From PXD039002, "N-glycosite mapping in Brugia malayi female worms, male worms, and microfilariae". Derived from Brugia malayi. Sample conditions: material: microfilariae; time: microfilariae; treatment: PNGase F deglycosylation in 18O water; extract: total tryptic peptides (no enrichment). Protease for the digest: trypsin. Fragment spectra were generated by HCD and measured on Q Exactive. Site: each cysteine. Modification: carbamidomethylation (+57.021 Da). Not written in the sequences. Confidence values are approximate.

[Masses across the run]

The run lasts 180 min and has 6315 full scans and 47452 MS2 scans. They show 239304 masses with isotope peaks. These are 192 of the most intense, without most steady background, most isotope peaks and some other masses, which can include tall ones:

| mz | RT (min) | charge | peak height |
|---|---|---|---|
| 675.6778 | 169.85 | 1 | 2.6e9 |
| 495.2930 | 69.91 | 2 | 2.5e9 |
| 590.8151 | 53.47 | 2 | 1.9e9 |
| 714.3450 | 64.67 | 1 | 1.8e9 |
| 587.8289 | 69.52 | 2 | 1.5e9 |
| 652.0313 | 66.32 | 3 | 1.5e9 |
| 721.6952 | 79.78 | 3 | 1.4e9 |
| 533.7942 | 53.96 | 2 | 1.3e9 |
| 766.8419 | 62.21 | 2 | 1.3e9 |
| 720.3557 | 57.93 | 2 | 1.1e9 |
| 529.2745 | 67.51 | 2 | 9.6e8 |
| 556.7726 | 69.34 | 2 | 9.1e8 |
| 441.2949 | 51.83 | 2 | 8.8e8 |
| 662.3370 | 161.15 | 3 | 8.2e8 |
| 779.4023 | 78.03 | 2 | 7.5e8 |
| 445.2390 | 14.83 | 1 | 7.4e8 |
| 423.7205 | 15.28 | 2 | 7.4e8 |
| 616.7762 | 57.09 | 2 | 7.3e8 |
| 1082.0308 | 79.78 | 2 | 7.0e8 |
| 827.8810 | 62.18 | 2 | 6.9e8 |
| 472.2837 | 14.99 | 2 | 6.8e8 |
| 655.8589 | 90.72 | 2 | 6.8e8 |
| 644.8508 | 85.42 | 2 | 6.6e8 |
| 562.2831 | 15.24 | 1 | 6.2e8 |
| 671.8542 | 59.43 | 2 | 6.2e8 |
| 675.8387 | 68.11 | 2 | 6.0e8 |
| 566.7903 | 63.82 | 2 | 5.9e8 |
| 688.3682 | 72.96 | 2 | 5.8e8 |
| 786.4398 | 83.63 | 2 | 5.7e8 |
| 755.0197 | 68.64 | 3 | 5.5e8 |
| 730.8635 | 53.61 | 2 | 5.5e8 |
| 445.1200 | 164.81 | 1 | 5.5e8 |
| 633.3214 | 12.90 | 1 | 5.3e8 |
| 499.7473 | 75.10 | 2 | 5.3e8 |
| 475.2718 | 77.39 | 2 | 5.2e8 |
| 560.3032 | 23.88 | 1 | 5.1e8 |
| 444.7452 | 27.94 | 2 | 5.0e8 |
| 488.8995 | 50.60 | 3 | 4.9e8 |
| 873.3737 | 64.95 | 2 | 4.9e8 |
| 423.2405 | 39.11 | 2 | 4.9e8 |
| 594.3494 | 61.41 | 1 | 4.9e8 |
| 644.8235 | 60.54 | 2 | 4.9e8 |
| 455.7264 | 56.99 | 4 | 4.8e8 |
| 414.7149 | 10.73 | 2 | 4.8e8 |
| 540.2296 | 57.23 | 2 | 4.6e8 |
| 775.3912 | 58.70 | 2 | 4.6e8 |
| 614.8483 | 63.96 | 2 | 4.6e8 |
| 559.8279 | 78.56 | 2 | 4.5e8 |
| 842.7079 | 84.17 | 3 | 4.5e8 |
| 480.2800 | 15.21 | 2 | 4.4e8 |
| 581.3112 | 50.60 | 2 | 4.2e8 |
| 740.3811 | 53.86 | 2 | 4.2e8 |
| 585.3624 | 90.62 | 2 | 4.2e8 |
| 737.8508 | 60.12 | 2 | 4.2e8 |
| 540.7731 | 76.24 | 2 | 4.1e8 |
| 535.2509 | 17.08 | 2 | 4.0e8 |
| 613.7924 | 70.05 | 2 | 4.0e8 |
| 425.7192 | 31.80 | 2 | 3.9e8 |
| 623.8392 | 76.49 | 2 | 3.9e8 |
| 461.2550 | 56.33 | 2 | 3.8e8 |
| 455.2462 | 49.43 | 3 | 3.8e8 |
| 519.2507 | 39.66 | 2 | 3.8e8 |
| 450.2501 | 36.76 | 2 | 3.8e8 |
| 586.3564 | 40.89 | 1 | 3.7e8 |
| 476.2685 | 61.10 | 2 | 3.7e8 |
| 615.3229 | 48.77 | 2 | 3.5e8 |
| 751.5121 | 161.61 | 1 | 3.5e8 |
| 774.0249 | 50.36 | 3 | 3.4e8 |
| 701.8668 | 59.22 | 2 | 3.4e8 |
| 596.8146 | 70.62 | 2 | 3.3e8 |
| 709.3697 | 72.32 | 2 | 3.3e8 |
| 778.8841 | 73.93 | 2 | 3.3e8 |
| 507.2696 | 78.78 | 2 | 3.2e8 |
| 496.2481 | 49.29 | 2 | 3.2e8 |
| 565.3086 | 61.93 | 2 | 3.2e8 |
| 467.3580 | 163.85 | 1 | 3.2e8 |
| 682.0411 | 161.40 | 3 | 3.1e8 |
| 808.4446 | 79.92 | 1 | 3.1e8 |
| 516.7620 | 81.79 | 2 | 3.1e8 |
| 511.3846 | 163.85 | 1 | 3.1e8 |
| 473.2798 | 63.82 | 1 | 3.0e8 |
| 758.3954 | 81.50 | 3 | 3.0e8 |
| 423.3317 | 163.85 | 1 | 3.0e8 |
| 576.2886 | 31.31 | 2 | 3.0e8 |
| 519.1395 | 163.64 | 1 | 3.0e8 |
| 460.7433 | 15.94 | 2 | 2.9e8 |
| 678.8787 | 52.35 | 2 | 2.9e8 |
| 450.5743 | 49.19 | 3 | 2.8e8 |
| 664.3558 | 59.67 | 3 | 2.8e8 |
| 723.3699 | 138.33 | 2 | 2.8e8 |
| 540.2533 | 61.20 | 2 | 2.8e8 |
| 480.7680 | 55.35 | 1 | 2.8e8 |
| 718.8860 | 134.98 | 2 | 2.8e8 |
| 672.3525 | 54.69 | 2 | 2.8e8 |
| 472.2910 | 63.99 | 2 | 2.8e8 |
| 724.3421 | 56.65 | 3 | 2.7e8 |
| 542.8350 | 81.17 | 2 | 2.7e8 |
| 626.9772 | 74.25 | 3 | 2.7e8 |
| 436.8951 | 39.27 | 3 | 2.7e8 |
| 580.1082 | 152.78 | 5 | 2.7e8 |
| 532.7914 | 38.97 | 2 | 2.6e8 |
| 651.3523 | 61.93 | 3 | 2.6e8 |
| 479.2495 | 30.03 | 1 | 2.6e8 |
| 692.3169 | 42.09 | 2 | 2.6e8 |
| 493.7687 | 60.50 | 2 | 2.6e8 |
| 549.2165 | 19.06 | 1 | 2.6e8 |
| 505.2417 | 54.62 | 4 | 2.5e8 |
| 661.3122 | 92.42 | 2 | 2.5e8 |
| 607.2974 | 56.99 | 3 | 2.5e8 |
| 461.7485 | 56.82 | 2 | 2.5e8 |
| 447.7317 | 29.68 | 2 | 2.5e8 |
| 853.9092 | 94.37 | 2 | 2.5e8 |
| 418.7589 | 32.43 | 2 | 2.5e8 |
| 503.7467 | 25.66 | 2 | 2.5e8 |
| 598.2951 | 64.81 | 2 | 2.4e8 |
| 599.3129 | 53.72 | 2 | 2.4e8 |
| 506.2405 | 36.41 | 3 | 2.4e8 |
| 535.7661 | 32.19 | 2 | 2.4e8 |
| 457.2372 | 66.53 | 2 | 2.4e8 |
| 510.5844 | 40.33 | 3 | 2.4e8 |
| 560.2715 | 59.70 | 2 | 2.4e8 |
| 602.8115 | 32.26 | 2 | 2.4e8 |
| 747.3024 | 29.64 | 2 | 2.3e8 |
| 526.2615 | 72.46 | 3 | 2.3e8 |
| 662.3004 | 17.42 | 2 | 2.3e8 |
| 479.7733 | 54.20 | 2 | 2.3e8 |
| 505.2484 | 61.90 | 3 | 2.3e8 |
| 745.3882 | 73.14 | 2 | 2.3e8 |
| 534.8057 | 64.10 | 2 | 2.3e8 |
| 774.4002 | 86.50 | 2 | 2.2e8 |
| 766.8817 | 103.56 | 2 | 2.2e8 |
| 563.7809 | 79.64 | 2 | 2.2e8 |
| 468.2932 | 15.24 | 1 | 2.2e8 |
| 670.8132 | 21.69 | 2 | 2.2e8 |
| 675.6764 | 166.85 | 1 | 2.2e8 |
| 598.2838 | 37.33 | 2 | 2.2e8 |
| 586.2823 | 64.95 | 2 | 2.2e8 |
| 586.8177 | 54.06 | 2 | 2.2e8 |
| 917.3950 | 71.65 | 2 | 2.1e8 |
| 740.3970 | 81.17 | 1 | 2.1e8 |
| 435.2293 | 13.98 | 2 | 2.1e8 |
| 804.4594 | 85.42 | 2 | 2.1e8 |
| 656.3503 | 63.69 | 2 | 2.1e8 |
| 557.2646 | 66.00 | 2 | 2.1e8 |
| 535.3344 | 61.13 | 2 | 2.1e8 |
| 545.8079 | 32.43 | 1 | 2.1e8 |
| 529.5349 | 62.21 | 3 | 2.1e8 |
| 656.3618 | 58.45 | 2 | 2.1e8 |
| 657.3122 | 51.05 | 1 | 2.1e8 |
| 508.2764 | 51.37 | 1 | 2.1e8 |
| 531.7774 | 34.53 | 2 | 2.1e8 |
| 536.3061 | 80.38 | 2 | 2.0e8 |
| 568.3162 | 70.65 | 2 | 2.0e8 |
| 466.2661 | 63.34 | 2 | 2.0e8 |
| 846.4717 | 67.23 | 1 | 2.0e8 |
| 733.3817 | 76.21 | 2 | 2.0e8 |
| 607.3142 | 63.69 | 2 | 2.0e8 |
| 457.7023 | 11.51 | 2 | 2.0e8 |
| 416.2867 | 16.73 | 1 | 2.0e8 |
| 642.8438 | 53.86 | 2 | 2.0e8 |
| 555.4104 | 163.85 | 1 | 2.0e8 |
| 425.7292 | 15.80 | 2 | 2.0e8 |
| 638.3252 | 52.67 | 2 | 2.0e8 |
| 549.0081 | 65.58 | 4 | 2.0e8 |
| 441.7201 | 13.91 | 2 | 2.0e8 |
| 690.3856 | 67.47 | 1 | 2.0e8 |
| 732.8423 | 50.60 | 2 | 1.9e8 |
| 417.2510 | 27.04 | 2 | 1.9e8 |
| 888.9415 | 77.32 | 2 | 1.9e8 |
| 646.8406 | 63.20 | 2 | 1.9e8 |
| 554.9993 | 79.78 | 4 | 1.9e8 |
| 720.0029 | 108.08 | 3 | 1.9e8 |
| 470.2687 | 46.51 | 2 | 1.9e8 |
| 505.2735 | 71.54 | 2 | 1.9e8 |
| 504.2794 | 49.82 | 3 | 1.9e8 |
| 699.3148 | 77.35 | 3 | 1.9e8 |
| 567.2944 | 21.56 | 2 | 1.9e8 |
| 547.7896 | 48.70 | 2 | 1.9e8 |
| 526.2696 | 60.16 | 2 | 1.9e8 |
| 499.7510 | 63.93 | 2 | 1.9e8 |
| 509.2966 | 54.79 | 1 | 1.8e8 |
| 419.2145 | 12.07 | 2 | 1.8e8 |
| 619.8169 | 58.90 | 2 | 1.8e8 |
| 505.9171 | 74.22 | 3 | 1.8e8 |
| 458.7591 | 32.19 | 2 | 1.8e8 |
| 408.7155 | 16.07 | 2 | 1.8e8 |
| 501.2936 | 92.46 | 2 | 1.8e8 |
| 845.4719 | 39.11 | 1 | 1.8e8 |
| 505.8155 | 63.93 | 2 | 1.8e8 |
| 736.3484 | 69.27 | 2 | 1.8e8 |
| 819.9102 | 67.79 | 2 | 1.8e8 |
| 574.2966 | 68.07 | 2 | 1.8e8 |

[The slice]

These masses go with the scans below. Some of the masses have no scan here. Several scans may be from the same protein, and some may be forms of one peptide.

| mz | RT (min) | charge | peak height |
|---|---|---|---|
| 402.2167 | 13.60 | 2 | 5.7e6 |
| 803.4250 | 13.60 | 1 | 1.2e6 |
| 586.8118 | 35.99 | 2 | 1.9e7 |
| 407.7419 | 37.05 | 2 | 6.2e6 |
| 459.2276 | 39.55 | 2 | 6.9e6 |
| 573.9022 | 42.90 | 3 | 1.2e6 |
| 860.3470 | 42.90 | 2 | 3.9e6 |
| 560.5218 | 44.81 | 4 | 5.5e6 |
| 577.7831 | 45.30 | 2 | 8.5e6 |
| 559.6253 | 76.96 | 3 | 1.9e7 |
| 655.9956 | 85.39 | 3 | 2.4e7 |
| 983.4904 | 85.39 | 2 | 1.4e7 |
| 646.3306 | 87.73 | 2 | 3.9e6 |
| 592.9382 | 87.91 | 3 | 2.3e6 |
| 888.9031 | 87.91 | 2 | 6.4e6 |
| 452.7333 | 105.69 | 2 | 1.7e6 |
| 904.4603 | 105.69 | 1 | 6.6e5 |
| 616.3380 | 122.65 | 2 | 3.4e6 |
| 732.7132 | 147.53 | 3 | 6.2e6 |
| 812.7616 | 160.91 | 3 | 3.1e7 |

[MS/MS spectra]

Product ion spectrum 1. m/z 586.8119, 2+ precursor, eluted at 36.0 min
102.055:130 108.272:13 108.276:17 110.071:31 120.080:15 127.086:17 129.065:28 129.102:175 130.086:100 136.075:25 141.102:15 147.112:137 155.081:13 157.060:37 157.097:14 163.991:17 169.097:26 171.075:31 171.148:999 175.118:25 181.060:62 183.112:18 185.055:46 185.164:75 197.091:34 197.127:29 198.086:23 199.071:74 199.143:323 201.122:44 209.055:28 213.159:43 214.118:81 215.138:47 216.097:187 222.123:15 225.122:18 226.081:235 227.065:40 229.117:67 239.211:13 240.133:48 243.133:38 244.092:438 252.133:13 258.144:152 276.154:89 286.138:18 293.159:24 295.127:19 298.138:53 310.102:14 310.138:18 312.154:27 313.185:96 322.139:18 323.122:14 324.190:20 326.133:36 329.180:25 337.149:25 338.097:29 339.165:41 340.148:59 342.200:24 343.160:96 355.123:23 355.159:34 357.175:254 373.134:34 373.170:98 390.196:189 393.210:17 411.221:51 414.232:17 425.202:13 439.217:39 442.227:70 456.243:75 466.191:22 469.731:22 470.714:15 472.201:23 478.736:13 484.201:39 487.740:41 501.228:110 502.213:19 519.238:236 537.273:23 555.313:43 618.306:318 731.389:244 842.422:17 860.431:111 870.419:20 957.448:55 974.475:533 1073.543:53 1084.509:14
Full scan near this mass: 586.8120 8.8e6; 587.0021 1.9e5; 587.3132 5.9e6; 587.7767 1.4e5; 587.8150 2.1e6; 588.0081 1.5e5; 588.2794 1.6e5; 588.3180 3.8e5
Labelled peaks: y1 +K at 147.112; y2 +E at 276.154; y3 +N at 390.196; y4 +E at 519.238; y5 +V at 618.306; y6 +L at 731.389; y7 +E at 860.431; y8 +N at 974.475; y8++ at 487.740; y9 +V at 1073.543; y9++ at 537.273; b2 +VV at 199.143; b3 +N at 313.185; b4 +E at 442.227; b5 +L at 555.313; y1-H2O at 129.102; y1-NH3 at 130.086; y2-H2O at 258.144; y3-NH3 at 373.170; y4-H2O at 501.228; y4-NH3 at 502.213; y7-H2O at 842.422; y8-NH3 at 957.448; y8-H2O++ at 478.736; b4-NH3 at 425.202; a2 at 171.148; a4 at 414.232; LV-CO internal at 185.164; VE-CO internal at 201.122; LV internal at 213.159; VN internal at 214.118; EL-CO internal at 215.138; NE-CO internal at 216.097; EL-H2O internal at 225.122; NE-H2O internal at 226.081; VE internal at 229.117; EL internal at 243.133; NE internal at 244.092; ELV-H2O internal at 324.190; NEL-H2O internal at 339.165; ELV internal at 342.200; VNE internal at 343.160; ENE-H2O internal at 355.123; NEL internal at 357.175; ENE internal at 373.134; VNEL internal at 456.243; VENE internal at 472.201; imm E at 102.055
Sequence: VVNELVENEK [99%]
From: Spectrin beta chain (Bma-unc-70, A0A1I9G2K0)

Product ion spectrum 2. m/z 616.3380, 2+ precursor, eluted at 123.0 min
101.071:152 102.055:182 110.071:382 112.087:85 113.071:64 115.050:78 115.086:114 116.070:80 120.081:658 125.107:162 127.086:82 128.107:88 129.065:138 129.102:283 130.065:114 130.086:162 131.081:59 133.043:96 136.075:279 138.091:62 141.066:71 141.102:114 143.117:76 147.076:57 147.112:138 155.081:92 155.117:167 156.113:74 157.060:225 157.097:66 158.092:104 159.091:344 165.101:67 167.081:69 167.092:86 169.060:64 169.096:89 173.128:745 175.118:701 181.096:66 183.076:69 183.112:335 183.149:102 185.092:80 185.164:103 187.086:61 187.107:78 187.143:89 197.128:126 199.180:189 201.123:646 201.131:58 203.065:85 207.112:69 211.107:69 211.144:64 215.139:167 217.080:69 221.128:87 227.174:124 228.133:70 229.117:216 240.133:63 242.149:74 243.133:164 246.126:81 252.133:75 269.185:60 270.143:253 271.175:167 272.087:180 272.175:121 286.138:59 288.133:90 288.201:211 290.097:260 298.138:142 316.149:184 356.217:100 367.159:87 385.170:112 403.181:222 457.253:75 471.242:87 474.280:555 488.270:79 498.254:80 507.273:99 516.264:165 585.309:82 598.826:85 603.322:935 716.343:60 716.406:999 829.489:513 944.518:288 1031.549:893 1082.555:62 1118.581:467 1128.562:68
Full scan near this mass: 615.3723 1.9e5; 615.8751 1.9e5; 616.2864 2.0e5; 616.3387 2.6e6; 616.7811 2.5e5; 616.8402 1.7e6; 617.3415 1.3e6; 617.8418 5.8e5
Labelled peaks: y1 +R at 175.118; y2 +I at 288.201; y3 +W at 474.280; y4 +E at 603.322; y5 +L at 716.406; y6 +L at 829.489; y7 +D at 944.518; y8 +S at 1031.549; y9 +S at 1118.581; b2 +LS at 201.123; b4 +SD at 403.181; b5 +L at 516.264; y1-NH3 at 158.092; y2-NH3 at 271.175; y3-NH3 at 457.253; y4-H2O at 585.309; y8-H2O++ at 507.273; b2-H2O at 183.112; b3-H2O at 270.143; b4-H2O at 385.170; b5-H2O at 498.254; a2 at 173.128; a5 at 488.270; LL-CO internal at 199.180; SD internal at 203.065; LE-CO internal at 215.139; LL internal at 227.174; DL internal at 229.117; LE internal at 243.133; SSD-H2O internal at 272.087; SSD internal at 290.097; SDL-H2O internal at 298.138; SDL internal at 316.149; LLE internal at 356.217; DLLE internal at 471.242; imm E at 102.055; imm R-NH3 at 112.087; imm W at 159.091
Sequence: LSSDLLEWIR [99%]
From: Spectrin beta chain (Bma-unc-70, A0A1I9G2K0)

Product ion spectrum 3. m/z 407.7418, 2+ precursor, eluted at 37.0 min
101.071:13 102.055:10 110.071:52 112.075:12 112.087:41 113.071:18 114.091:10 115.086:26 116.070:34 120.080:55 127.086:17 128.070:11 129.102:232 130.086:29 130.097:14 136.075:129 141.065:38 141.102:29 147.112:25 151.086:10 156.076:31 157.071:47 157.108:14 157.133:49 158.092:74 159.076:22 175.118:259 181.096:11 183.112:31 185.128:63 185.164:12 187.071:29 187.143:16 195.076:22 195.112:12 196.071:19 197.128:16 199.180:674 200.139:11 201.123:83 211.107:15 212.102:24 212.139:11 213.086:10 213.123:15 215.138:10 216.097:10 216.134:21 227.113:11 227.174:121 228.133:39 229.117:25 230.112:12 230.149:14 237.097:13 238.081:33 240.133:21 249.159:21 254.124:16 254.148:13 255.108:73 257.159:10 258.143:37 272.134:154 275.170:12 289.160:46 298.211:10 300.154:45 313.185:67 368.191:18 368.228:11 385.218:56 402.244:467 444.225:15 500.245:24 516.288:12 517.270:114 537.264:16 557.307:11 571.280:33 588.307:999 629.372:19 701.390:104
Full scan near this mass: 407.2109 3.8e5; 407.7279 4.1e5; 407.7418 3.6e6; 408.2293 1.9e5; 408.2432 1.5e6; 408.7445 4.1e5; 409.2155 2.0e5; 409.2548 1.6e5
Labelled peaks: y1 +R at 175.118; y2 +N at 289.160; y3 +I at 402.244; y4 +D at 517.270; y5 +A at 588.307; y6 +I at 701.390; b2 +LI at 227.174; b3 +A at 298.211; y1-H2O at 157.108; y1-NH3 at 158.092; y2-NH3 at 272.134; y3-NH3 at 385.218; y4-NH3 at 500.245; y5-NH3 at 571.280; a2 at 199.180; IA-CO internal at 157.133; AD-CO internal at 159.076; IA internal at 185.128; AD internal at 187.071; IN-CO internal at 200.139; DI-CO internal at 201.123; IN internal at 228.133; DI internal at 229.117; IAD internal at 300.154; imm R-NH3 at 112.087
Sequence: LIADINR [99%]
From: Spectrin beta chain (Bma-unc-70, A0A1I9G2K0)

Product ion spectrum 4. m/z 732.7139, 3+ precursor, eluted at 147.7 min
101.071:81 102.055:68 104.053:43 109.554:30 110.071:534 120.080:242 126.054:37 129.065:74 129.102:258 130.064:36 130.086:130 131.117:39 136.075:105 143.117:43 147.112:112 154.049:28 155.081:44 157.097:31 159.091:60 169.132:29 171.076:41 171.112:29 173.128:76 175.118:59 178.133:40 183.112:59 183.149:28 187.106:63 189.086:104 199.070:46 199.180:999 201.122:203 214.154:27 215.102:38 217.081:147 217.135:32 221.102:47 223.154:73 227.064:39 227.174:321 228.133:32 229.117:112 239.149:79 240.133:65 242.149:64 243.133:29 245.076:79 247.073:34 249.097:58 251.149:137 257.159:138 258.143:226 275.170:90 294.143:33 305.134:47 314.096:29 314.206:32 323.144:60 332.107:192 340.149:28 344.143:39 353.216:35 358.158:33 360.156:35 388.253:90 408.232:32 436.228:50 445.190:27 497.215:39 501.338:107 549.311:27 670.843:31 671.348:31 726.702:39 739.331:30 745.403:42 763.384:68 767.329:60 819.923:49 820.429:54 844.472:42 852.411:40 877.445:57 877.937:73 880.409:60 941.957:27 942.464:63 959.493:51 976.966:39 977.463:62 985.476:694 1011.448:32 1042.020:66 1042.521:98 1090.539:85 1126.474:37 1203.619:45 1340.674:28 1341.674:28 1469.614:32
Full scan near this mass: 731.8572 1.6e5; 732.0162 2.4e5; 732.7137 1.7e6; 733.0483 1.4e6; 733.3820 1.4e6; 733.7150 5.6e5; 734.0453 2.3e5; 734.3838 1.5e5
Labelled peaks: y1 +K at 147.112; y2 +Q at 275.170; y3 +L at 388.253; y4 +L at 501.338; y6 +ED at 745.403; y7 +V at 844.472; y8 +D at 959.493; y9 +M at 1090.539; y10 +L at 1203.619; y11 +H at 1340.674; y11++ at 670.843; y13++ +GQ at 763.384; y14++ +L at 819.923; y15++ +D at 877.445; y16++ +E at 941.957; y17++ +S at 985.476; y18++ +L at 1042.020; b2 +LL at 227.174; b3 +S at 314.206; y1-H2O at 129.102; y1-NH3 at 130.086; y2-H2O at 257.159; y2-NH3 at 258.143; y8-NH3 at 942.464; y17-NH3++ at 976.966; a2 at 199.180; precursor-H2O+++ at 726.702; LG-CO internal at 143.117; LG internal at 171.112; LS-CO internal at 173.128; LS-H2O internal at 183.112; DV-CO internal at 187.106; SE-CO internal at 189.086; SE-H2O internal at 199.070; LS internal at 201.122; LQ-CO internal at 214.154; DV internal at 215.102; SE internal at 217.081; HL-CO internal at 223.154; ED-H2O internal at 227.064; DL internal at 229.117; LQ internal at 242.149; ED internal at 245.076; MD internal at 247.073; HL internal at 251.149; SED-H2O internal at 314.096; GQH internal at 323.144; SED internal at 332.107; EDL-H2O internal at 340.149; DVE internal at 344.143; EDL internal at 358.158; LMD internal at 360.156; LGQH internal at 436.228; LSED internal at 445.190; HLMD internal at 497.215; imm Q at 101.071; imm E at 102.055; imm M at 104.053; imm H at 110.071; y11++ M+1 at 671.348; y14++ M+1 at 820.429; y17-NH3++ M+1 at 977.463; y18++ M+1 at 1042.521; y11 M+1 at 1341.674
Sequence: LLSEDLGQHLMDVEDLLQK [99%]
From: Spectrin beta chain (Bma-unc-70, A0A1I9G2K0)

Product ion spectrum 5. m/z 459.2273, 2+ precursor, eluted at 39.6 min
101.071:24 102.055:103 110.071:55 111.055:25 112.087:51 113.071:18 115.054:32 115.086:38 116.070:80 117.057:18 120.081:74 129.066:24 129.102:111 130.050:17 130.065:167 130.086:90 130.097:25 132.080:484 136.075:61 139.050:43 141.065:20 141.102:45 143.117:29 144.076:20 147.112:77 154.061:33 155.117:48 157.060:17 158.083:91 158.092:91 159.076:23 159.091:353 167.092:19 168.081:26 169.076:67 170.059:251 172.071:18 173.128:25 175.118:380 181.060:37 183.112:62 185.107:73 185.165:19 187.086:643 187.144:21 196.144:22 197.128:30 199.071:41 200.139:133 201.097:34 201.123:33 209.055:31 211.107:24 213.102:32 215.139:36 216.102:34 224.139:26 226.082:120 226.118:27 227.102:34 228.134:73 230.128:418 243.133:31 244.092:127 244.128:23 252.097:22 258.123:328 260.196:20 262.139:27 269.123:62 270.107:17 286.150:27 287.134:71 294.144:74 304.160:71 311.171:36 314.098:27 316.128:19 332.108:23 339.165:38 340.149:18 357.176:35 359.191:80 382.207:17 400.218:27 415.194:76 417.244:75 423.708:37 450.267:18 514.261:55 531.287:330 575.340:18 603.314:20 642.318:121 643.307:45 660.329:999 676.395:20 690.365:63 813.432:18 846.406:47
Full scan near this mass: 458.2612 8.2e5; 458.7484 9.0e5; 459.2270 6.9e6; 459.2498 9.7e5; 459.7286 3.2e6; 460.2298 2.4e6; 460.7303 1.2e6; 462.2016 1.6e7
Labelled peaks: y1 +R at 175.118; y2 +E at 304.160; y3 +L at 417.244; y4 +N at 531.287; y5 +E at 660.329; y6 +W at 846.406; y6++ at 423.708; b2 +AW at 258.123; y1-NH3 at 158.092; y2-H2O at 286.150; y2-NH3 at 287.134; y3-NH3 at 400.218; y4-NH3 at 514.261; y5-H2O at 642.318; y5-NH3 at 643.307; y6-NH3++ at 415.194; a2 at 230.128; NL-CO internal at 200.139; LE-CO internal at 215.139; EN-H2O internal at 226.082; NL internal at 228.134; LE internal at 243.133; EN internal at 244.092; WE internal at 316.128; ENL-H2O internal at 339.165; ENL internal at 357.176; imm E at 102.055; imm R-NH3 at 112.087; imm W at 159.091
Sequence: AWENLER [99%]
From: Spectrin beta chain (Bma-unc-70, A0A1I9G2K0)

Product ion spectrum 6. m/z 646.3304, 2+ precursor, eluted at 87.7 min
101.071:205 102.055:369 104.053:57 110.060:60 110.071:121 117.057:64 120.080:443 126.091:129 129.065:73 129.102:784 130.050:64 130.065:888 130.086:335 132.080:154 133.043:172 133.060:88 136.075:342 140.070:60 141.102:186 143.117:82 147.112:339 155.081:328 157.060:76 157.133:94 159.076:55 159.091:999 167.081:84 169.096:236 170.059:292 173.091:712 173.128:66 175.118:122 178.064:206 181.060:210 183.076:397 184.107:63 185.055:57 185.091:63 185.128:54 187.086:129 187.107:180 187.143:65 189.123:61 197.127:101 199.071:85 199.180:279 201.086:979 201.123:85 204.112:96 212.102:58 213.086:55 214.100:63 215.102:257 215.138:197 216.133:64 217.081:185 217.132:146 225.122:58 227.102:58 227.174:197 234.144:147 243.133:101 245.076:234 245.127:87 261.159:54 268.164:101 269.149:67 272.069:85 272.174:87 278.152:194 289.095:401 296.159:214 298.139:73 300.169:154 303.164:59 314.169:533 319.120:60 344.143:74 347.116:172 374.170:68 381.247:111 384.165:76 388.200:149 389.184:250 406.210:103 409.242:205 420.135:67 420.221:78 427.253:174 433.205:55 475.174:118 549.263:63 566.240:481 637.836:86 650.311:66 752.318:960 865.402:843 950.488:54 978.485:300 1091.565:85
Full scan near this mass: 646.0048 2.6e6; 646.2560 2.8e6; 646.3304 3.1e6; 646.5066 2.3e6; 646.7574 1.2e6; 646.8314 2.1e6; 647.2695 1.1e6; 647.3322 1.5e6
Labelled peaks: y1 +K at 147.112; y2 +M at 278.152; y3 +Q at 406.210; y4 +C at 566.240; y5 +W at 752.318; y6 +L at 865.402; y6++ at 433.205; y7 +L at 978.485; y8 +L at 1091.565; b2 +EA at 201.086; b3 +L at 314.169; b4 +L at 427.253; y1-H2O at 129.102; y1-NH3 at 130.086; y3-H2O at 388.200; y3-NH3 at 389.184; b2-H2O at 183.076; b3-H2O at 296.159; b4-H2O at 409.242; a1 at 102.055; a2 at 173.091; AL-CO internal at 157.133; AL internal at 185.128; LL-CO internal at 199.180; LL internal at 227.174; LW-CO internal at 272.174; CQ internal at 289.095; LW internal at 300.169; WC-CO internal at 319.120; WC internal at 347.116; CQM internal at 420.135; WCQ internal at 475.174; imm Q at 101.071; imm M at 104.053; imm C(cam) at 133.043; imm W at 159.091
Sequence: EALLLWCQMK [99%]
From: Spectrin beta chain (Bma-unc-70, A0A1I9G2K0)

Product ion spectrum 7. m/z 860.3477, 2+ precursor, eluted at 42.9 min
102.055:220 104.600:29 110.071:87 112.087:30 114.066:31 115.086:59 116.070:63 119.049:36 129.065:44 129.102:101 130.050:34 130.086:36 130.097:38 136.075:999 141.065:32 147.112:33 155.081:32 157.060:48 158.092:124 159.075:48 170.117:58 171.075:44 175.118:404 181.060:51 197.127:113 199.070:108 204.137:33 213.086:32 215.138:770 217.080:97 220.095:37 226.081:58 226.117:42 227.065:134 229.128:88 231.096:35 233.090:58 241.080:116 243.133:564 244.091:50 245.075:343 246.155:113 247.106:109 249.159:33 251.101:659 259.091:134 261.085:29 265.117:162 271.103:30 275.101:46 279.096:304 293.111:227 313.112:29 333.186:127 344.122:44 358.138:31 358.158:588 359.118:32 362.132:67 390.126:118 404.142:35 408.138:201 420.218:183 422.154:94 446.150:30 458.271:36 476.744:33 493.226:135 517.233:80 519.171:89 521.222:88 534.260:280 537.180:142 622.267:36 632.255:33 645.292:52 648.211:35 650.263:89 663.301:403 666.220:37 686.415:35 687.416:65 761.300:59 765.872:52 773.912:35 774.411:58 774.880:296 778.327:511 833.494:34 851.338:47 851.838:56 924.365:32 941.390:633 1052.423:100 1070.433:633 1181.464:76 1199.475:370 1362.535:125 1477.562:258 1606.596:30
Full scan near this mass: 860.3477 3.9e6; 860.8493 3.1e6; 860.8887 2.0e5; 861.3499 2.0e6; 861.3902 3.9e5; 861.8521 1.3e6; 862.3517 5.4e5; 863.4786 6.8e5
Labelled peaks: y1 +R at 175.118; y2 +A at 246.155; y3 +S at 333.186; y4 +S at 420.218; y5 +N at 534.260; y6 +E at 663.301; y7 +D at 778.327; y8 +Y at 941.390; y9 +E at 1070.433; y10 +E at 1199.475; y11 +Y at 1362.535; y12 +D at 1477.562; y13 +E at 1606.596; b2 +IE at 243.133; b3 +D at 358.158; b4 +Y at 521.222; b5 +E at 650.263; y1-NH3 at 158.092; y2-NH3 at 229.128; y5-NH3 at 517.233; y6-H2O at 645.292; y9-H2O at 1052.423; y10-H2O at 1181.464; b5-H2O at 632.255; b6-H2O at 761.300; a2 at 215.138; a4 at 493.226; a5 at 622.267; precursor-H2O++ at 851.338; precursor-NH3++ at 851.838; SA-H2O internal at 141.065; SA internal at 159.075; ED-CO internal at 217.080; EN-H2O internal at 226.081; ED-H2O internal at 227.065; EE-CO internal at 231.096; EE-H2O internal at 241.080; EN internal at 244.091; ED internal at 245.075; DY-CO internal at 251.101; EE internal at 259.091; YE-CO internal at 265.117; YE-H2O internal at 275.101; DY internal at 279.096; YE internal at 293.111; DEN internal at 359.118; EDY-H2O internal at 390.126; YEE-H2O internal at 404.142; EDY internal at 408.138; YEE internal at 422.154; DENS internal at 446.150; EDYE internal at 537.180; imm E at 102.055; imm R-NH3 at 112.087; imm Y at 136.075
Sequence: IEDYEEYDENSSAR [90%]
From: Spectrin beta chain (Bma-unc-70, A0A1I9G2K0)

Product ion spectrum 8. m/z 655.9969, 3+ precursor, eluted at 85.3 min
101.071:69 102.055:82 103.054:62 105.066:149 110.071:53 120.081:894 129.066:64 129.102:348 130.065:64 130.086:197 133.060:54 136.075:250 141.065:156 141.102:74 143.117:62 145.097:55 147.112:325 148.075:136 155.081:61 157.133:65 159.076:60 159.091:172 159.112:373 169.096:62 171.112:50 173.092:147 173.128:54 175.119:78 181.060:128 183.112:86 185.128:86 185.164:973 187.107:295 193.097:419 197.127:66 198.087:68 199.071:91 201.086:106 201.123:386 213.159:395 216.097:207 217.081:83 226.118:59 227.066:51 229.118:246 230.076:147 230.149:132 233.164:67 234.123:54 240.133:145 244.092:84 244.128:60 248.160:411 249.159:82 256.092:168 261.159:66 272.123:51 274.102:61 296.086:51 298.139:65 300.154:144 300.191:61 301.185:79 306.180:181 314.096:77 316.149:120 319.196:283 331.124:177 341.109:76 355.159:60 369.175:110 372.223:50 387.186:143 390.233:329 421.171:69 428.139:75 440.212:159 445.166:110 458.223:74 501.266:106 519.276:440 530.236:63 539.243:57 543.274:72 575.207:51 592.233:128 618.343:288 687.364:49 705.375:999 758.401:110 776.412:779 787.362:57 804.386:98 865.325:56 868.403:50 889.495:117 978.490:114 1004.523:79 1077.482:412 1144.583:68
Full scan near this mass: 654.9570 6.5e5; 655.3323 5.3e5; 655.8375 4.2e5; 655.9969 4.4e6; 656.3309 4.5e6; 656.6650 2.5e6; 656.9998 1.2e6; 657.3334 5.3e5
Labelled peaks: y1 +K at 147.112; y2 +T at 248.160; y3 +A at 319.196; y4 +A at 390.233; y5 +E at 519.276; y6 +V at 618.343; y7 +S at 705.375; y8 +A at 776.412; y9 +L at 889.495; y10 +D at 1004.523; b2 +LV at 213.159; b3 +S at 300.191; b5 +QD at 543.274; b7 +NF at 804.386; b10 +GTD at 1077.482; y1-H2O at 129.102; y1-NH3 at 130.086; y2-H2O at 230.149; y3-H2O at 301.185; y4-H2O at 372.223; y4-NH3++ at 187.107; y5-H2O at 501.266; y7-H2O at 687.364; y8-H2O at 758.401; y12-H2O at 1144.583; y17-H2O++ at 868.403; b7-NH3 at 787.362; a2 at 185.164; GT-H2O internal at 141.065; AT-CO internal at 145.097; AT-H2O internal at 155.081; LA-CO internal at 157.133; GT internal at 159.076; AT internal at 173.092; LA internal at 185.128; SQ-H2O internal at 198.087; TD-H2O internal at 199.071; EA internal at 201.086; DL-CO internal at 201.123; SQ internal at 216.097; TD internal at 217.081; AAT-H2O internal at 226.118; DL internal at 229.118; DN internal at 230.076; QD internal at 244.092; AAT internal at 244.128; GTD-H2O internal at 256.092; EAA internal at 272.123; GTD internal at 274.102; SVE-H2O internal at 298.139; DLA internal at 300.154; SVE internal at 316.149; SQD internal at 331.124; GTDL internal at 387.186; FGTD internal at 421.171; SQDN internal at 445.166; imm Q at 101.071; imm E at 102.055; imm F at 120.081
Sequence: LVSQDNFGTDLASVEAATK [99%]
From: Spectrin beta chain (Bma-unc-70, A0A1I9G2K0)

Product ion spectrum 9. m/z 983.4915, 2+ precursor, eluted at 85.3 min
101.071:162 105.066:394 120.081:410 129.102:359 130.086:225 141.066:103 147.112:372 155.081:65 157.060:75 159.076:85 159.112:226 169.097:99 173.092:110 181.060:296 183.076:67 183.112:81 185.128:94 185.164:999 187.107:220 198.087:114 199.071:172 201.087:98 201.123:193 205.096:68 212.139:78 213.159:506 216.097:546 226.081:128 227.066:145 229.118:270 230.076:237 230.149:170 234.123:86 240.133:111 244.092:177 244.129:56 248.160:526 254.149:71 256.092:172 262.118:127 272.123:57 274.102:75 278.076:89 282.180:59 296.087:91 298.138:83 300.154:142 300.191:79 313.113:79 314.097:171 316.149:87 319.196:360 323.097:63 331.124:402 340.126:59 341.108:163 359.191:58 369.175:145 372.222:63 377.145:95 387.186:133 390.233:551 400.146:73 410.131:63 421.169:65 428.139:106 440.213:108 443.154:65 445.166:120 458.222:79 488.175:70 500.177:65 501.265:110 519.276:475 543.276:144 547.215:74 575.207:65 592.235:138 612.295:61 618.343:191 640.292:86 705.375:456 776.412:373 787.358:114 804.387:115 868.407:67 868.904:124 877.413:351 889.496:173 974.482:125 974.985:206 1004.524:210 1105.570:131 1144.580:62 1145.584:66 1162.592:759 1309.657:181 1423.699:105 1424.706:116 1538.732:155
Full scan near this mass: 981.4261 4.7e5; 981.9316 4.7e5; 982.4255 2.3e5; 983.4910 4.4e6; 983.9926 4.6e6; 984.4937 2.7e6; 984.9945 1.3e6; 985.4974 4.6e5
Same neutral mass as scan 8, at another charge and at about the same time. The peaks in common include scan 8's y3, y4, y5, y6, y7, y8, y9 and y10.
Labelled peaks: y1 +K at 147.112; y2 +T at 248.160; y3 +A at 319.196; y4 +A at 390.233; y5 +E at 519.276; y6 +V at 618.343; y7 +S at 705.375; y8 +A at 776.412; y9 +L at 889.496; y10 +D at 1004.524; y11 +T at 1105.570; y12 +G at 1162.592; y13 +F at 1309.657; y14 +N at 1423.699; y15 +D at 1538.732; y17++ +SQ at 877.413; b2 +LV at 213.159; b3 +S at 300.191; b5 +QD at 543.276; b7 +NF at 804.387; y1-H2O at 129.102; y1-NH3 at 130.086; y2-H2O at 230.149; y4-H2O at 372.222; y5-H2O at 501.265; y12-H2O at 1144.580; y17-H2O++ at 868.407; y17-NH3++ at 868.904; b3-H2O at 282.180; b6-NH3 at 640.292; b7-NH3 at 787.358; a2 at 185.164; precursor-H2O++ at 974.482; GT-H2O internal at 141.066; AT-H2O internal at 155.081; GT internal at 159.076; VS-CO internal at 159.112; VS-H2O internal at 169.097; AT internal at 173.092; EA-H2O internal at 183.076; LA internal at 185.128; VS internal at 187.107; SQ-H2O internal at 198.087; EA internal at 201.087; DL-CO internal at 201.123; FG internal at 205.096; SQ internal at 216.097; DL internal at 229.118; DN internal at 230.076; NF-CO internal at 234.123; QD internal at 244.092; AAT internal at 244.129; GTD-H2O internal at 256.092; NF internal at 262.118; EAA internal at 272.123; GTD internal at 274.102; SVE-H2O internal at 298.138; DLA internal at 300.154; SQD-H2O internal at 313.113; SVE internal at 316.149; SQD internal at 331.124; DNF internal at 377.145; GTDL internal at 387.186; FGTD internal at 421.169; SQDN internal at 445.166; imm Q at 101.071; imm F at 120.081; precursor-H2O++ M+1 at 974.985; y12-H2O M+1 at 1145.584; y14 M+1 at 1424.706
Sequence: LVSQDNFGTDLASVEAATK [99%]
From: Spectrin beta chain (Bma-unc-70, A0A1I9G2K0)

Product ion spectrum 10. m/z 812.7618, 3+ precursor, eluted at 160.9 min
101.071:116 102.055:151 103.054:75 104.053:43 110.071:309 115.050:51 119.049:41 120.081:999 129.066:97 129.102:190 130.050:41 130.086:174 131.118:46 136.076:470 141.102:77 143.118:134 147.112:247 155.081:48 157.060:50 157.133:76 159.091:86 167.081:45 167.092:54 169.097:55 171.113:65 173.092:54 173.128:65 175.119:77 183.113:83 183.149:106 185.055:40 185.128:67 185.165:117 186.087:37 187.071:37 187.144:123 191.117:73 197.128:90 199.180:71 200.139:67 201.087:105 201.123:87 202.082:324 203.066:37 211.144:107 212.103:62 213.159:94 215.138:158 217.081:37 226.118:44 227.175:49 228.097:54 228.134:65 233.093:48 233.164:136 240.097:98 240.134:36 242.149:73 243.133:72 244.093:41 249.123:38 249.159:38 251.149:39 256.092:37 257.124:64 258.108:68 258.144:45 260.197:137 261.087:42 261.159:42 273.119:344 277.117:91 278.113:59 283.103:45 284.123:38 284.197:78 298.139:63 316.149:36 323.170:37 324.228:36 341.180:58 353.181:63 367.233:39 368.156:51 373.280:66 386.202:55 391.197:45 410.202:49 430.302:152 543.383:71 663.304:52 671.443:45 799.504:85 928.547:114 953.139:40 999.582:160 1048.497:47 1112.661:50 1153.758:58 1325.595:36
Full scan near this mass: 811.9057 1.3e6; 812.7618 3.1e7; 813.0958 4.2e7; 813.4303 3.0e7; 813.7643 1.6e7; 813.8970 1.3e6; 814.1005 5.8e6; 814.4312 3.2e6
Labelled peaks: y1 +K at 147.112; y2 +I at 260.197; y3 +L at 373.280; y3++ at 187.144; y4 +G at 430.302; y5 +L at 543.383; y6 +Q at 671.443; y7 +Q at 799.504; y8 +E at 928.547; y9 +A at 999.582; y10 +I at 1112.661; b2 +SN at 202.082; b3 +A at 273.119; b4 +L at 386.202; b6 +YN at 663.304; b10 at 1048.497; y1-H2O at 129.102; y1-NH3 at 130.086; b2-NH3 at 185.055; b3-NH3 at 256.092; LG-CO internal at 143.118; AL-CO internal at 157.133; LG internal at 171.113; AE-CO internal at 173.092; LS-CO internal at 173.128; LS-H2O internal at 183.113; AL internal at 185.128; NA internal at 186.087; LI-CO internal at 199.180; NL-CO internal at 200.139; AE internal at 201.087; LS internal at 201.123; EI-CO internal at 215.138; LI internal at 227.175; NL internal at 228.134; EQ-H2O internal at 240.097; QL internal at 242.149; EI internal at 243.133; FE-CO internal at 249.123; QQ internal at 257.124; EQ internal at 258.108; FE internal at 277.117; YN internal at 278.113; LGL internal at 284.197; LYN internal at 391.197; imm Q at 101.071; imm E at 102.055; imm F at 120.081; imm Y at 136.076
Sequence: SNALYNLSNAFEIAEQQLGLIK [99%]
From: Spectrin beta chain (Bma-unc-70, A0A1I9G2K0)

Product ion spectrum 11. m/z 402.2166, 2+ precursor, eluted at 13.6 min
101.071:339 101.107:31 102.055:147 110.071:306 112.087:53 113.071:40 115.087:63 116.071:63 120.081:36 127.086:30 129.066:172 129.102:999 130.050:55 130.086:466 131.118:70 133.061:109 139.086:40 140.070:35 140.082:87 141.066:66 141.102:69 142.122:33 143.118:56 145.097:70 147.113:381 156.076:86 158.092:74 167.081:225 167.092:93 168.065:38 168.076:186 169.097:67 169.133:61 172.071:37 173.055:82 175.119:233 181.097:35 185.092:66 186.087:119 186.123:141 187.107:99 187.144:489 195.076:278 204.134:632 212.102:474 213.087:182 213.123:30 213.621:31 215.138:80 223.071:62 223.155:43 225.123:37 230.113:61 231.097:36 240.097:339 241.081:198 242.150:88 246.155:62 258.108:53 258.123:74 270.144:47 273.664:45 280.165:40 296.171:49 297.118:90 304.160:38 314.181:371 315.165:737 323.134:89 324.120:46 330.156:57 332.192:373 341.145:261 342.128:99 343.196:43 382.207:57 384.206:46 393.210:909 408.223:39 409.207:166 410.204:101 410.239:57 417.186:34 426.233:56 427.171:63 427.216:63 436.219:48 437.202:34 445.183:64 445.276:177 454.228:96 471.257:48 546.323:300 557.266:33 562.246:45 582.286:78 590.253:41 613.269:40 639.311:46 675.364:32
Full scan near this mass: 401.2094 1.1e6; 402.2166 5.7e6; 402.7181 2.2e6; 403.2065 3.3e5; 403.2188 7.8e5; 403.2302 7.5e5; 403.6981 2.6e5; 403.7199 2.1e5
Labelled peaks: y1 +K at 147.113; y2 +G at 204.134; y3 +Q at 332.192; y4 +I at 445.276; y5 +T at 546.323; y5++ at 273.664; y6 +E at 675.364; b2 +QE at 258.108; y1-H2O at 129.102; y1-NH3 at 130.086; y2-H2O at 186.123; y2-NH3 at 187.107; y3-H2O at 314.181; y3-NH3 at 315.165; b2-H2O at 240.097; b2-NH3 at 241.081; b3-H2O at 341.145; b3-NH3 at 342.128; b4-H2O at 454.228; b5-H2O at 582.286; b6-H2O at 639.311; a1 at 101.071; a2 at 230.113; precursor-H2O++ at 393.210; QG-CO internal at 158.092; QG internal at 186.087; TI-CO internal at 187.144; ET-H2O internal at 213.087; TI internal at 215.138; ET internal at 231.097; IQ internal at 242.150; TIQ internal at 343.196; imm K at 101.107; imm E at 102.055
Sequence: QETIQGK [99%]
From: Spectrin beta chain (Bma-unc-70, A0A1I9G2K0)

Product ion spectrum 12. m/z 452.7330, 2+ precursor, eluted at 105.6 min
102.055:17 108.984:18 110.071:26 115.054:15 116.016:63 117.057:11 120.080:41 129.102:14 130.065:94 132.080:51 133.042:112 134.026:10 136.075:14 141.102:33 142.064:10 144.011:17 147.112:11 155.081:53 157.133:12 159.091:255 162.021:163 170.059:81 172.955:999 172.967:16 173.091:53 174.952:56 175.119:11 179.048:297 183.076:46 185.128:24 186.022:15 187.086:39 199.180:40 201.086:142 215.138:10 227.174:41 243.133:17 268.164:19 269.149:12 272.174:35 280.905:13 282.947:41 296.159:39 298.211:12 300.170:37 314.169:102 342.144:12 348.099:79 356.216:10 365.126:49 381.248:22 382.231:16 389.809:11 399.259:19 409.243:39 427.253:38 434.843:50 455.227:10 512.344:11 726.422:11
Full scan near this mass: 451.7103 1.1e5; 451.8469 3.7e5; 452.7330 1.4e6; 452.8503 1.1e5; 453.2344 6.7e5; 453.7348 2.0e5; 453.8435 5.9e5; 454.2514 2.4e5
Compared with scan 6, the neutral mass is about 387.19 Da lighter. Shared peaks include that scan's b2, b3 and b4. Moved by the same mass: scan 6's y4 to 179.048 (y1 here), y5 to 365.126 (y2 here).
Labelled peaks: y1 +C at 179.048; y2 +W at 365.126; b2 +EA at 201.086; b3 +L at 314.169; b4 +L at 427.253; b6 +LW at 726.422; b2-H2O at 183.076; b3-H2O at 296.159; b4-H2O at 409.243; a1 at 102.055; a2 at 173.091; a4 at 399.259; ALL internal at 298.211; imm C(cam) at 133.042; imm W at 159.091
Sequence: EALLLWC [98%]
From: Spectrin beta chain (Bma-unc-70, A0A1I9G2K0)

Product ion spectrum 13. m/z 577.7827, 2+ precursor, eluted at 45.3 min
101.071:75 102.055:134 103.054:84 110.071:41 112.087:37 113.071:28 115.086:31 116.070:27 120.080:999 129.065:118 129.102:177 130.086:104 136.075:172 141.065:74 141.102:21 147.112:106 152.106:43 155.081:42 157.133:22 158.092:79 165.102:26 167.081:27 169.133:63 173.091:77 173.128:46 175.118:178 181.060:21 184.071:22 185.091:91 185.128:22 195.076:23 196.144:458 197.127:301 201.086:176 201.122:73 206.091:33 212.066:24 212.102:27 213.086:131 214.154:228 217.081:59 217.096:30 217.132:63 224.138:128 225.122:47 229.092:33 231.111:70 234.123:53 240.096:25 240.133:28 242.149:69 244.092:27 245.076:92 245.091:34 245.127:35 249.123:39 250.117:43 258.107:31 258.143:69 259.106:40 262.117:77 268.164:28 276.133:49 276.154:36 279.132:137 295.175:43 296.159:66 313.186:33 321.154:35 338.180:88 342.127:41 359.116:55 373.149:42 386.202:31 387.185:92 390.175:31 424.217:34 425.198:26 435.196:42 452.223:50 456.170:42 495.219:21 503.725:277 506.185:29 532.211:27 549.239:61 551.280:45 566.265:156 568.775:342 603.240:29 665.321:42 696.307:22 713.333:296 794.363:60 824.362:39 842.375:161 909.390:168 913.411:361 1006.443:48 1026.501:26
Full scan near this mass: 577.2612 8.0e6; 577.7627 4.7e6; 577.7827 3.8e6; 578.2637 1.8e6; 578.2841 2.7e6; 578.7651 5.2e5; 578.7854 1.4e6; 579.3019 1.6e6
Labelled peaks: y1 +R at 175.118; y2 +Y at 338.180; y3 +N at 452.223; y4 +N at 566.265; y5 +F at 713.333; y6 +E at 842.375; y7 +A at 913.411; y8 +L at 1026.501; b2 +QL at 242.149; b3 +A at 313.186; y1-NH3 at 158.092; y2-NH3 at 321.154; y3-NH3 at 435.196; y4-NH3 at 549.239; y5-NH3 at 696.307; y6-H2O at 824.362; b2-H2O at 224.138; b2-NH3 at 225.122; b3-H2O at 295.175; b3-NH3 at 296.159; b4-H2O at 424.217; b4-NH3 at 425.198; a1 at 101.071; a2 at 214.154; precursor-H2O++ at 568.775; LA-CO internal at 157.133; AE-CO internal at 173.091; LA internal at 185.128; AE internal at 201.086; NN internal at 229.092; FN-CO internal at 234.123; FN internal at 262.117; imm E at 102.055; imm R-NH3 at 112.087; imm F at 120.080; imm Y at 136.075
Sequence: QLAEFNNYR [99%]
From: Spectrin beta chain (Bma-unc-70, A0A1I9G2K0)
Probably co-isolated: FPDENFQEK (2+, m/z 577.26): y1 at 147.112; b2 at 245.127; y2 at 276.154; y4 at 551.280; b5 at 603.240; y5 at 665.321; y6 at 794.363; y7 at 909.390; y8 at 1006.443

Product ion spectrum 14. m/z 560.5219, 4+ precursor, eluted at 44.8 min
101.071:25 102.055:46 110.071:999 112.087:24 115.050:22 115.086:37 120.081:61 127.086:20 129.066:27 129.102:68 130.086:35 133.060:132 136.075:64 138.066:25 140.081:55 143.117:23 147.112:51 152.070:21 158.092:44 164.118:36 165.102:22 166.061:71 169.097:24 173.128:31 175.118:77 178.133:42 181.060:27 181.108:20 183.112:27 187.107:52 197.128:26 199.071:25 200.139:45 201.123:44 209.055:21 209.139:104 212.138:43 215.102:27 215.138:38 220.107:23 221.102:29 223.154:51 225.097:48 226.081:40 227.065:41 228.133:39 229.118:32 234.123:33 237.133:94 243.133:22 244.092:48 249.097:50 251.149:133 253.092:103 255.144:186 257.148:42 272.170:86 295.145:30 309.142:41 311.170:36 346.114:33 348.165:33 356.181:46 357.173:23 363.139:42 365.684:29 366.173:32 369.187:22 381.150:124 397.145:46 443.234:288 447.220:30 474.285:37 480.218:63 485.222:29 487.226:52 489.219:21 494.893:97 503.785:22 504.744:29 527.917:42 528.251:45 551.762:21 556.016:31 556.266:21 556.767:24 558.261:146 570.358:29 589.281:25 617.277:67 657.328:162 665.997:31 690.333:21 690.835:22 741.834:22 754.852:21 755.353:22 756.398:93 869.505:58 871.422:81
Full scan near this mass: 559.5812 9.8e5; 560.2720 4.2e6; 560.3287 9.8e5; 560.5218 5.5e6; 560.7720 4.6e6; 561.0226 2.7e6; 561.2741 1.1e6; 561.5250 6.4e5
Labelled peaks: y1 +R at 175.118; y2 +P at 272.170; y4 +GN at 443.234; y5 +D at 558.261; y6 +V at 657.328; y7 +V at 756.398; y8 +D at 871.422; y9++ +H at 504.744; y13++ at 690.333; y14++ +E at 754.852; b2 +DQ at 244.092; b3 +H at 381.150; b4 +V at 480.218; b5 +H at 617.277; b5++ at 309.142; b6++ +L at 365.684; b8++ +EN at 487.226; b13++ at 741.834; b13+++ at 494.893; b14+++ +V at 527.917; y1-NH3 at 158.092; y2-NH3 at 255.144; y3-NH3 at 369.187; b2-H2O at 226.081; b2-NH3 at 227.065; b3-H2O at 363.139; b6-NH3++ at 357.173; a5 at 589.281; precursor-NH3++++ at 556.016; DV-CO internal at 187.107; NL-CO internal at 200.139; HV-CO internal at 209.139; DV internal at 215.102; LE-CO internal at 215.138; HL-CO internal at 223.154; SH internal at 225.097; NL internal at 228.133; HV internal at 237.133; LE internal at 243.133; HL internal at 251.149; HD internal at 253.092; GSHD internal at 397.145; imm Q at 101.071; imm E at 102.055; imm H at 110.071; imm R-NH3 at 112.087; b14+++ M+1 at 528.251; precursor-NH3++++ M+1 at 556.266; y13++ M+1 at 690.835; y14++ M+1 at 755.353
Sequence: DQHVHLENLGSHDVVDGNPR picked at isotope +1 [99%]
From: Spectrin beta chain (Bma-unc-70, A0A1I9G2K0)

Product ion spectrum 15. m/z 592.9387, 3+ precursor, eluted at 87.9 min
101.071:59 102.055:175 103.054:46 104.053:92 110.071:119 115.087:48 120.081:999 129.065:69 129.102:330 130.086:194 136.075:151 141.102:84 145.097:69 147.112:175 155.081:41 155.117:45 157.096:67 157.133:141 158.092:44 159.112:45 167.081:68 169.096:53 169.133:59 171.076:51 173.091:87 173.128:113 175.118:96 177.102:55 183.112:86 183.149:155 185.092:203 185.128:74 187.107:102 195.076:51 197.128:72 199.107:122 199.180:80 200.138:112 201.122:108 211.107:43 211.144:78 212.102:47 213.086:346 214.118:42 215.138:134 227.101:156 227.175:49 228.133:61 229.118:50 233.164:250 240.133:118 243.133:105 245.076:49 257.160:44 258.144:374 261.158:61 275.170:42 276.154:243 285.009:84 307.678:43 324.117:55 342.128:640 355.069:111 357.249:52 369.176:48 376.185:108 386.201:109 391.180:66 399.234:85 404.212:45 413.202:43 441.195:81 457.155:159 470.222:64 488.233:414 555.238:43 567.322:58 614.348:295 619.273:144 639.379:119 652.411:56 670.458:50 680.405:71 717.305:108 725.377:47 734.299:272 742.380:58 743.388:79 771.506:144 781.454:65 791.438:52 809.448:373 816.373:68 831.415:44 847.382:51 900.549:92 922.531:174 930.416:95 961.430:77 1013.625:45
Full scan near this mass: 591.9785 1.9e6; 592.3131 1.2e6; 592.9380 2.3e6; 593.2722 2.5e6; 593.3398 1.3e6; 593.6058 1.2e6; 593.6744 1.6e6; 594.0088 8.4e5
Labelled peaks: y1 +K at 147.112; y2 +E at 276.154; y3 +D at 391.180; y4 +P at 488.233; y5 +M at 619.273; y6 +D at 734.299; y7 +I at 847.382; y8 +N at 961.430; b2 +FL at 261.158; b3 +D at 376.185; b6 +PED at 717.305; b7 +V at 816.373; b8 +N at 930.416; y1-H2O at 129.102; y1-NH3 at 130.086; y2-H2O at 258.144; y4-H2O at 470.222; a2 at 233.164; DPE-H2O internal at 324.117; DPE internal at 342.128; PEDV internal at 441.195; DPED internal at 457.155; PEDVN internal at 555.238; imm E at 102.055; imm M at 104.053; imm F at 120.081
Sequence: FLDPEDVNIDMPDEK [99%]
From: Spectrin beta chain (Bma-unc-70, A0A1I9G2K0)
Probably co-isolated: EIRPALELLEPIEQK (3+, m/z 593.34): b2 at 243.133; y2 at 275.170; b3 at 399.234; y3 at 404.212; b5 at 567.322; y5 at 614.348; b6 at 680.405; y6 at 743.388; b7 at 809.448; b8 at 922.531

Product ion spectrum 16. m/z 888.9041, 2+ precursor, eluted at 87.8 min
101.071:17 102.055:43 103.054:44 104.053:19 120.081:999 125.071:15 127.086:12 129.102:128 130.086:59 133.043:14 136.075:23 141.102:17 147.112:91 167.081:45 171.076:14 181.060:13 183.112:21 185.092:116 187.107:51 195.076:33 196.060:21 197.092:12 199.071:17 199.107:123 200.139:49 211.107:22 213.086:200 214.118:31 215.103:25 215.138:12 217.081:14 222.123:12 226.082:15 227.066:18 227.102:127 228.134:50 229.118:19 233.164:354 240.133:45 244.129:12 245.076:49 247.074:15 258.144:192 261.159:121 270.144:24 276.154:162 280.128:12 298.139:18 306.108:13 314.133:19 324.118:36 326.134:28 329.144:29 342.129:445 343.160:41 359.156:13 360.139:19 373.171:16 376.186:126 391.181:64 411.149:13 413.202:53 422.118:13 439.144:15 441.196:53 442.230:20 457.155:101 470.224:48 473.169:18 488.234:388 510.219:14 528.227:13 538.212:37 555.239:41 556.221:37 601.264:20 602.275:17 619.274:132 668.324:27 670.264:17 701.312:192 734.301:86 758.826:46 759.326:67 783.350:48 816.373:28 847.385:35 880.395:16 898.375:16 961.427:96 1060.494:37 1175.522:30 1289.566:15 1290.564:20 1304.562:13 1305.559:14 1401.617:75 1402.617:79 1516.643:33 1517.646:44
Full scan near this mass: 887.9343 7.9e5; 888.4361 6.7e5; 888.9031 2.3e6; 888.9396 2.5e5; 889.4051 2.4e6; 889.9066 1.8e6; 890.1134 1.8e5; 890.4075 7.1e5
Same neutral mass as scan 15, in a different charge state and at about the same time. Recurring here: scan 15's y1, y2, y3, y4, y5, y6, y7 and y8.
Labelled peaks: y1 +K at 147.112; y2 +E at 276.154; y3 +D at 391.181; y4 +P at 488.234; y5 +M at 619.274; y6 +D at 734.301; y7 +I at 847.385; y8 +N at 961.427; y9 +V at 1060.494; y10 +D at 1175.522; y11 +E at 1304.562; y12 +P at 1401.617; y12++ at 701.312; y13 +D at 1516.643; y13++ at 758.826; b2 +FL at 261.159; b3 +D at 376.186; b5 +PE at 602.275; b7 +DV at 816.373; b11 at 1289.566; y1-H2O at 129.102; y1-NH3 at 130.086; y2-H2O at 258.144; y3-H2O at 373.171; y4-H2O at 470.224; y5-H2O at 601.264; a2 at 233.164; precursor-NH3++ at 880.395; DP-CO internal at 185.092; DV-CO internal at 187.107; PE-CO internal at 199.107; NI-CO internal at 200.139; DP internal at 213.086; VN internal at 214.118; DV internal at 215.103; ED-CO internal at 217.081; ED-H2O internal at 227.066; PE internal at 227.102; NI internal at 228.134; LD internal at 229.118; ED internal at 245.076; DM internal at 247.074; DPE-H2O internal at 324.118; DVN internal at 329.144; DPE internal at 342.129; NID internal at 343.160; PEDV internal at 441.196; DVNI internal at 442.230; DPED internal at 457.155; MPDE internal at 473.169; PEDVN internal at 555.239; PEDVNI internal at 668.324; imm E at 102.055; imm M at 104.053; imm F at 120.081; y13++ M+1 at 759.326; b11 M+1 at 1290.564; y11 M+1 at 1305.559; y12 M+1 at 1402.617; y13 M+1 at 1517.646
Sequence: FLDPEDVNIDMPDEK [99%]
From: Spectrin beta chain (Bma-unc-70, A0A1I9G2K0)

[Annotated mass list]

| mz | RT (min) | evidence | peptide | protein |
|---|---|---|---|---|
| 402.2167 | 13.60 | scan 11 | QETIQGK | Bma-unc-70 |
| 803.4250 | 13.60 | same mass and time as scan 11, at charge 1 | QETIQGK | Bma-unc-70 |
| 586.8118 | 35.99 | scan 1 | VVNELVENEK | Bma-unc-70 |
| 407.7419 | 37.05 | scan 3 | LIADINR | Bma-unc-70 |
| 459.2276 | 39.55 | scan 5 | AWENLER | Bma-unc-70 |
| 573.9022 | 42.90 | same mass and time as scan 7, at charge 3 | IEDYEEYDENSSAR | Bma-unc-70 |
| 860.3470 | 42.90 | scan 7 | IEDYEEYDENSSAR | Bma-unc-70 |
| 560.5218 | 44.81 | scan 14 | DQHVHLENLGSHDVVDGNPR picked at isotope +1 | Bma-unc-70 |
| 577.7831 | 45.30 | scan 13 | QLAEFNNYR | Bma-unc-70 |
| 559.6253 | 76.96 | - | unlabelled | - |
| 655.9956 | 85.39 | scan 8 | LVSQDNFGTDLASVEAATK | Bma-unc-70 |
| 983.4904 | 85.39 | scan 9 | LVSQDNFGTDLASVEAATK | Bma-unc-70 |
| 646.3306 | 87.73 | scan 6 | EALLLWCQMK | Bma-unc-70 |
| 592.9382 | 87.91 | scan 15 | FLDPEDVNIDMPDEK | Bma-unc-70 |
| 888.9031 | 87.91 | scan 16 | FLDPEDVNIDMPDEK | Bma-unc-70 |
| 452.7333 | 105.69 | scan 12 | EALLLWC | Bma-unc-70 |
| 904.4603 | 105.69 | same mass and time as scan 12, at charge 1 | EALLLWC | Bma-unc-70 |
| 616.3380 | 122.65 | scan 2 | LSSDLLEWIR | Bma-unc-70 |
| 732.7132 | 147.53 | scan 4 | LLSEDLGQHLMDVEDLLQK | Bma-unc-70 |
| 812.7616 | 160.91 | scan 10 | SNALYNLSNAFEIAEQQLGLIK | Bma-unc-70 |

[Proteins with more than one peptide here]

- Scans 1, 2, 3, 4, 5, 6, 7, 8, 9, 10, 11, 12, 13, 14, 15 and 16: 14 peptides of Spectrin beta chain (Bma-unc-70, A0A1I9G2K0). These scans cover residues 75-88, 175-194, 227-236, 278-314, 332-338, 343-352, 360-369, 390-398, 438-451, 494-512 and 601-619 of its 2416 residues.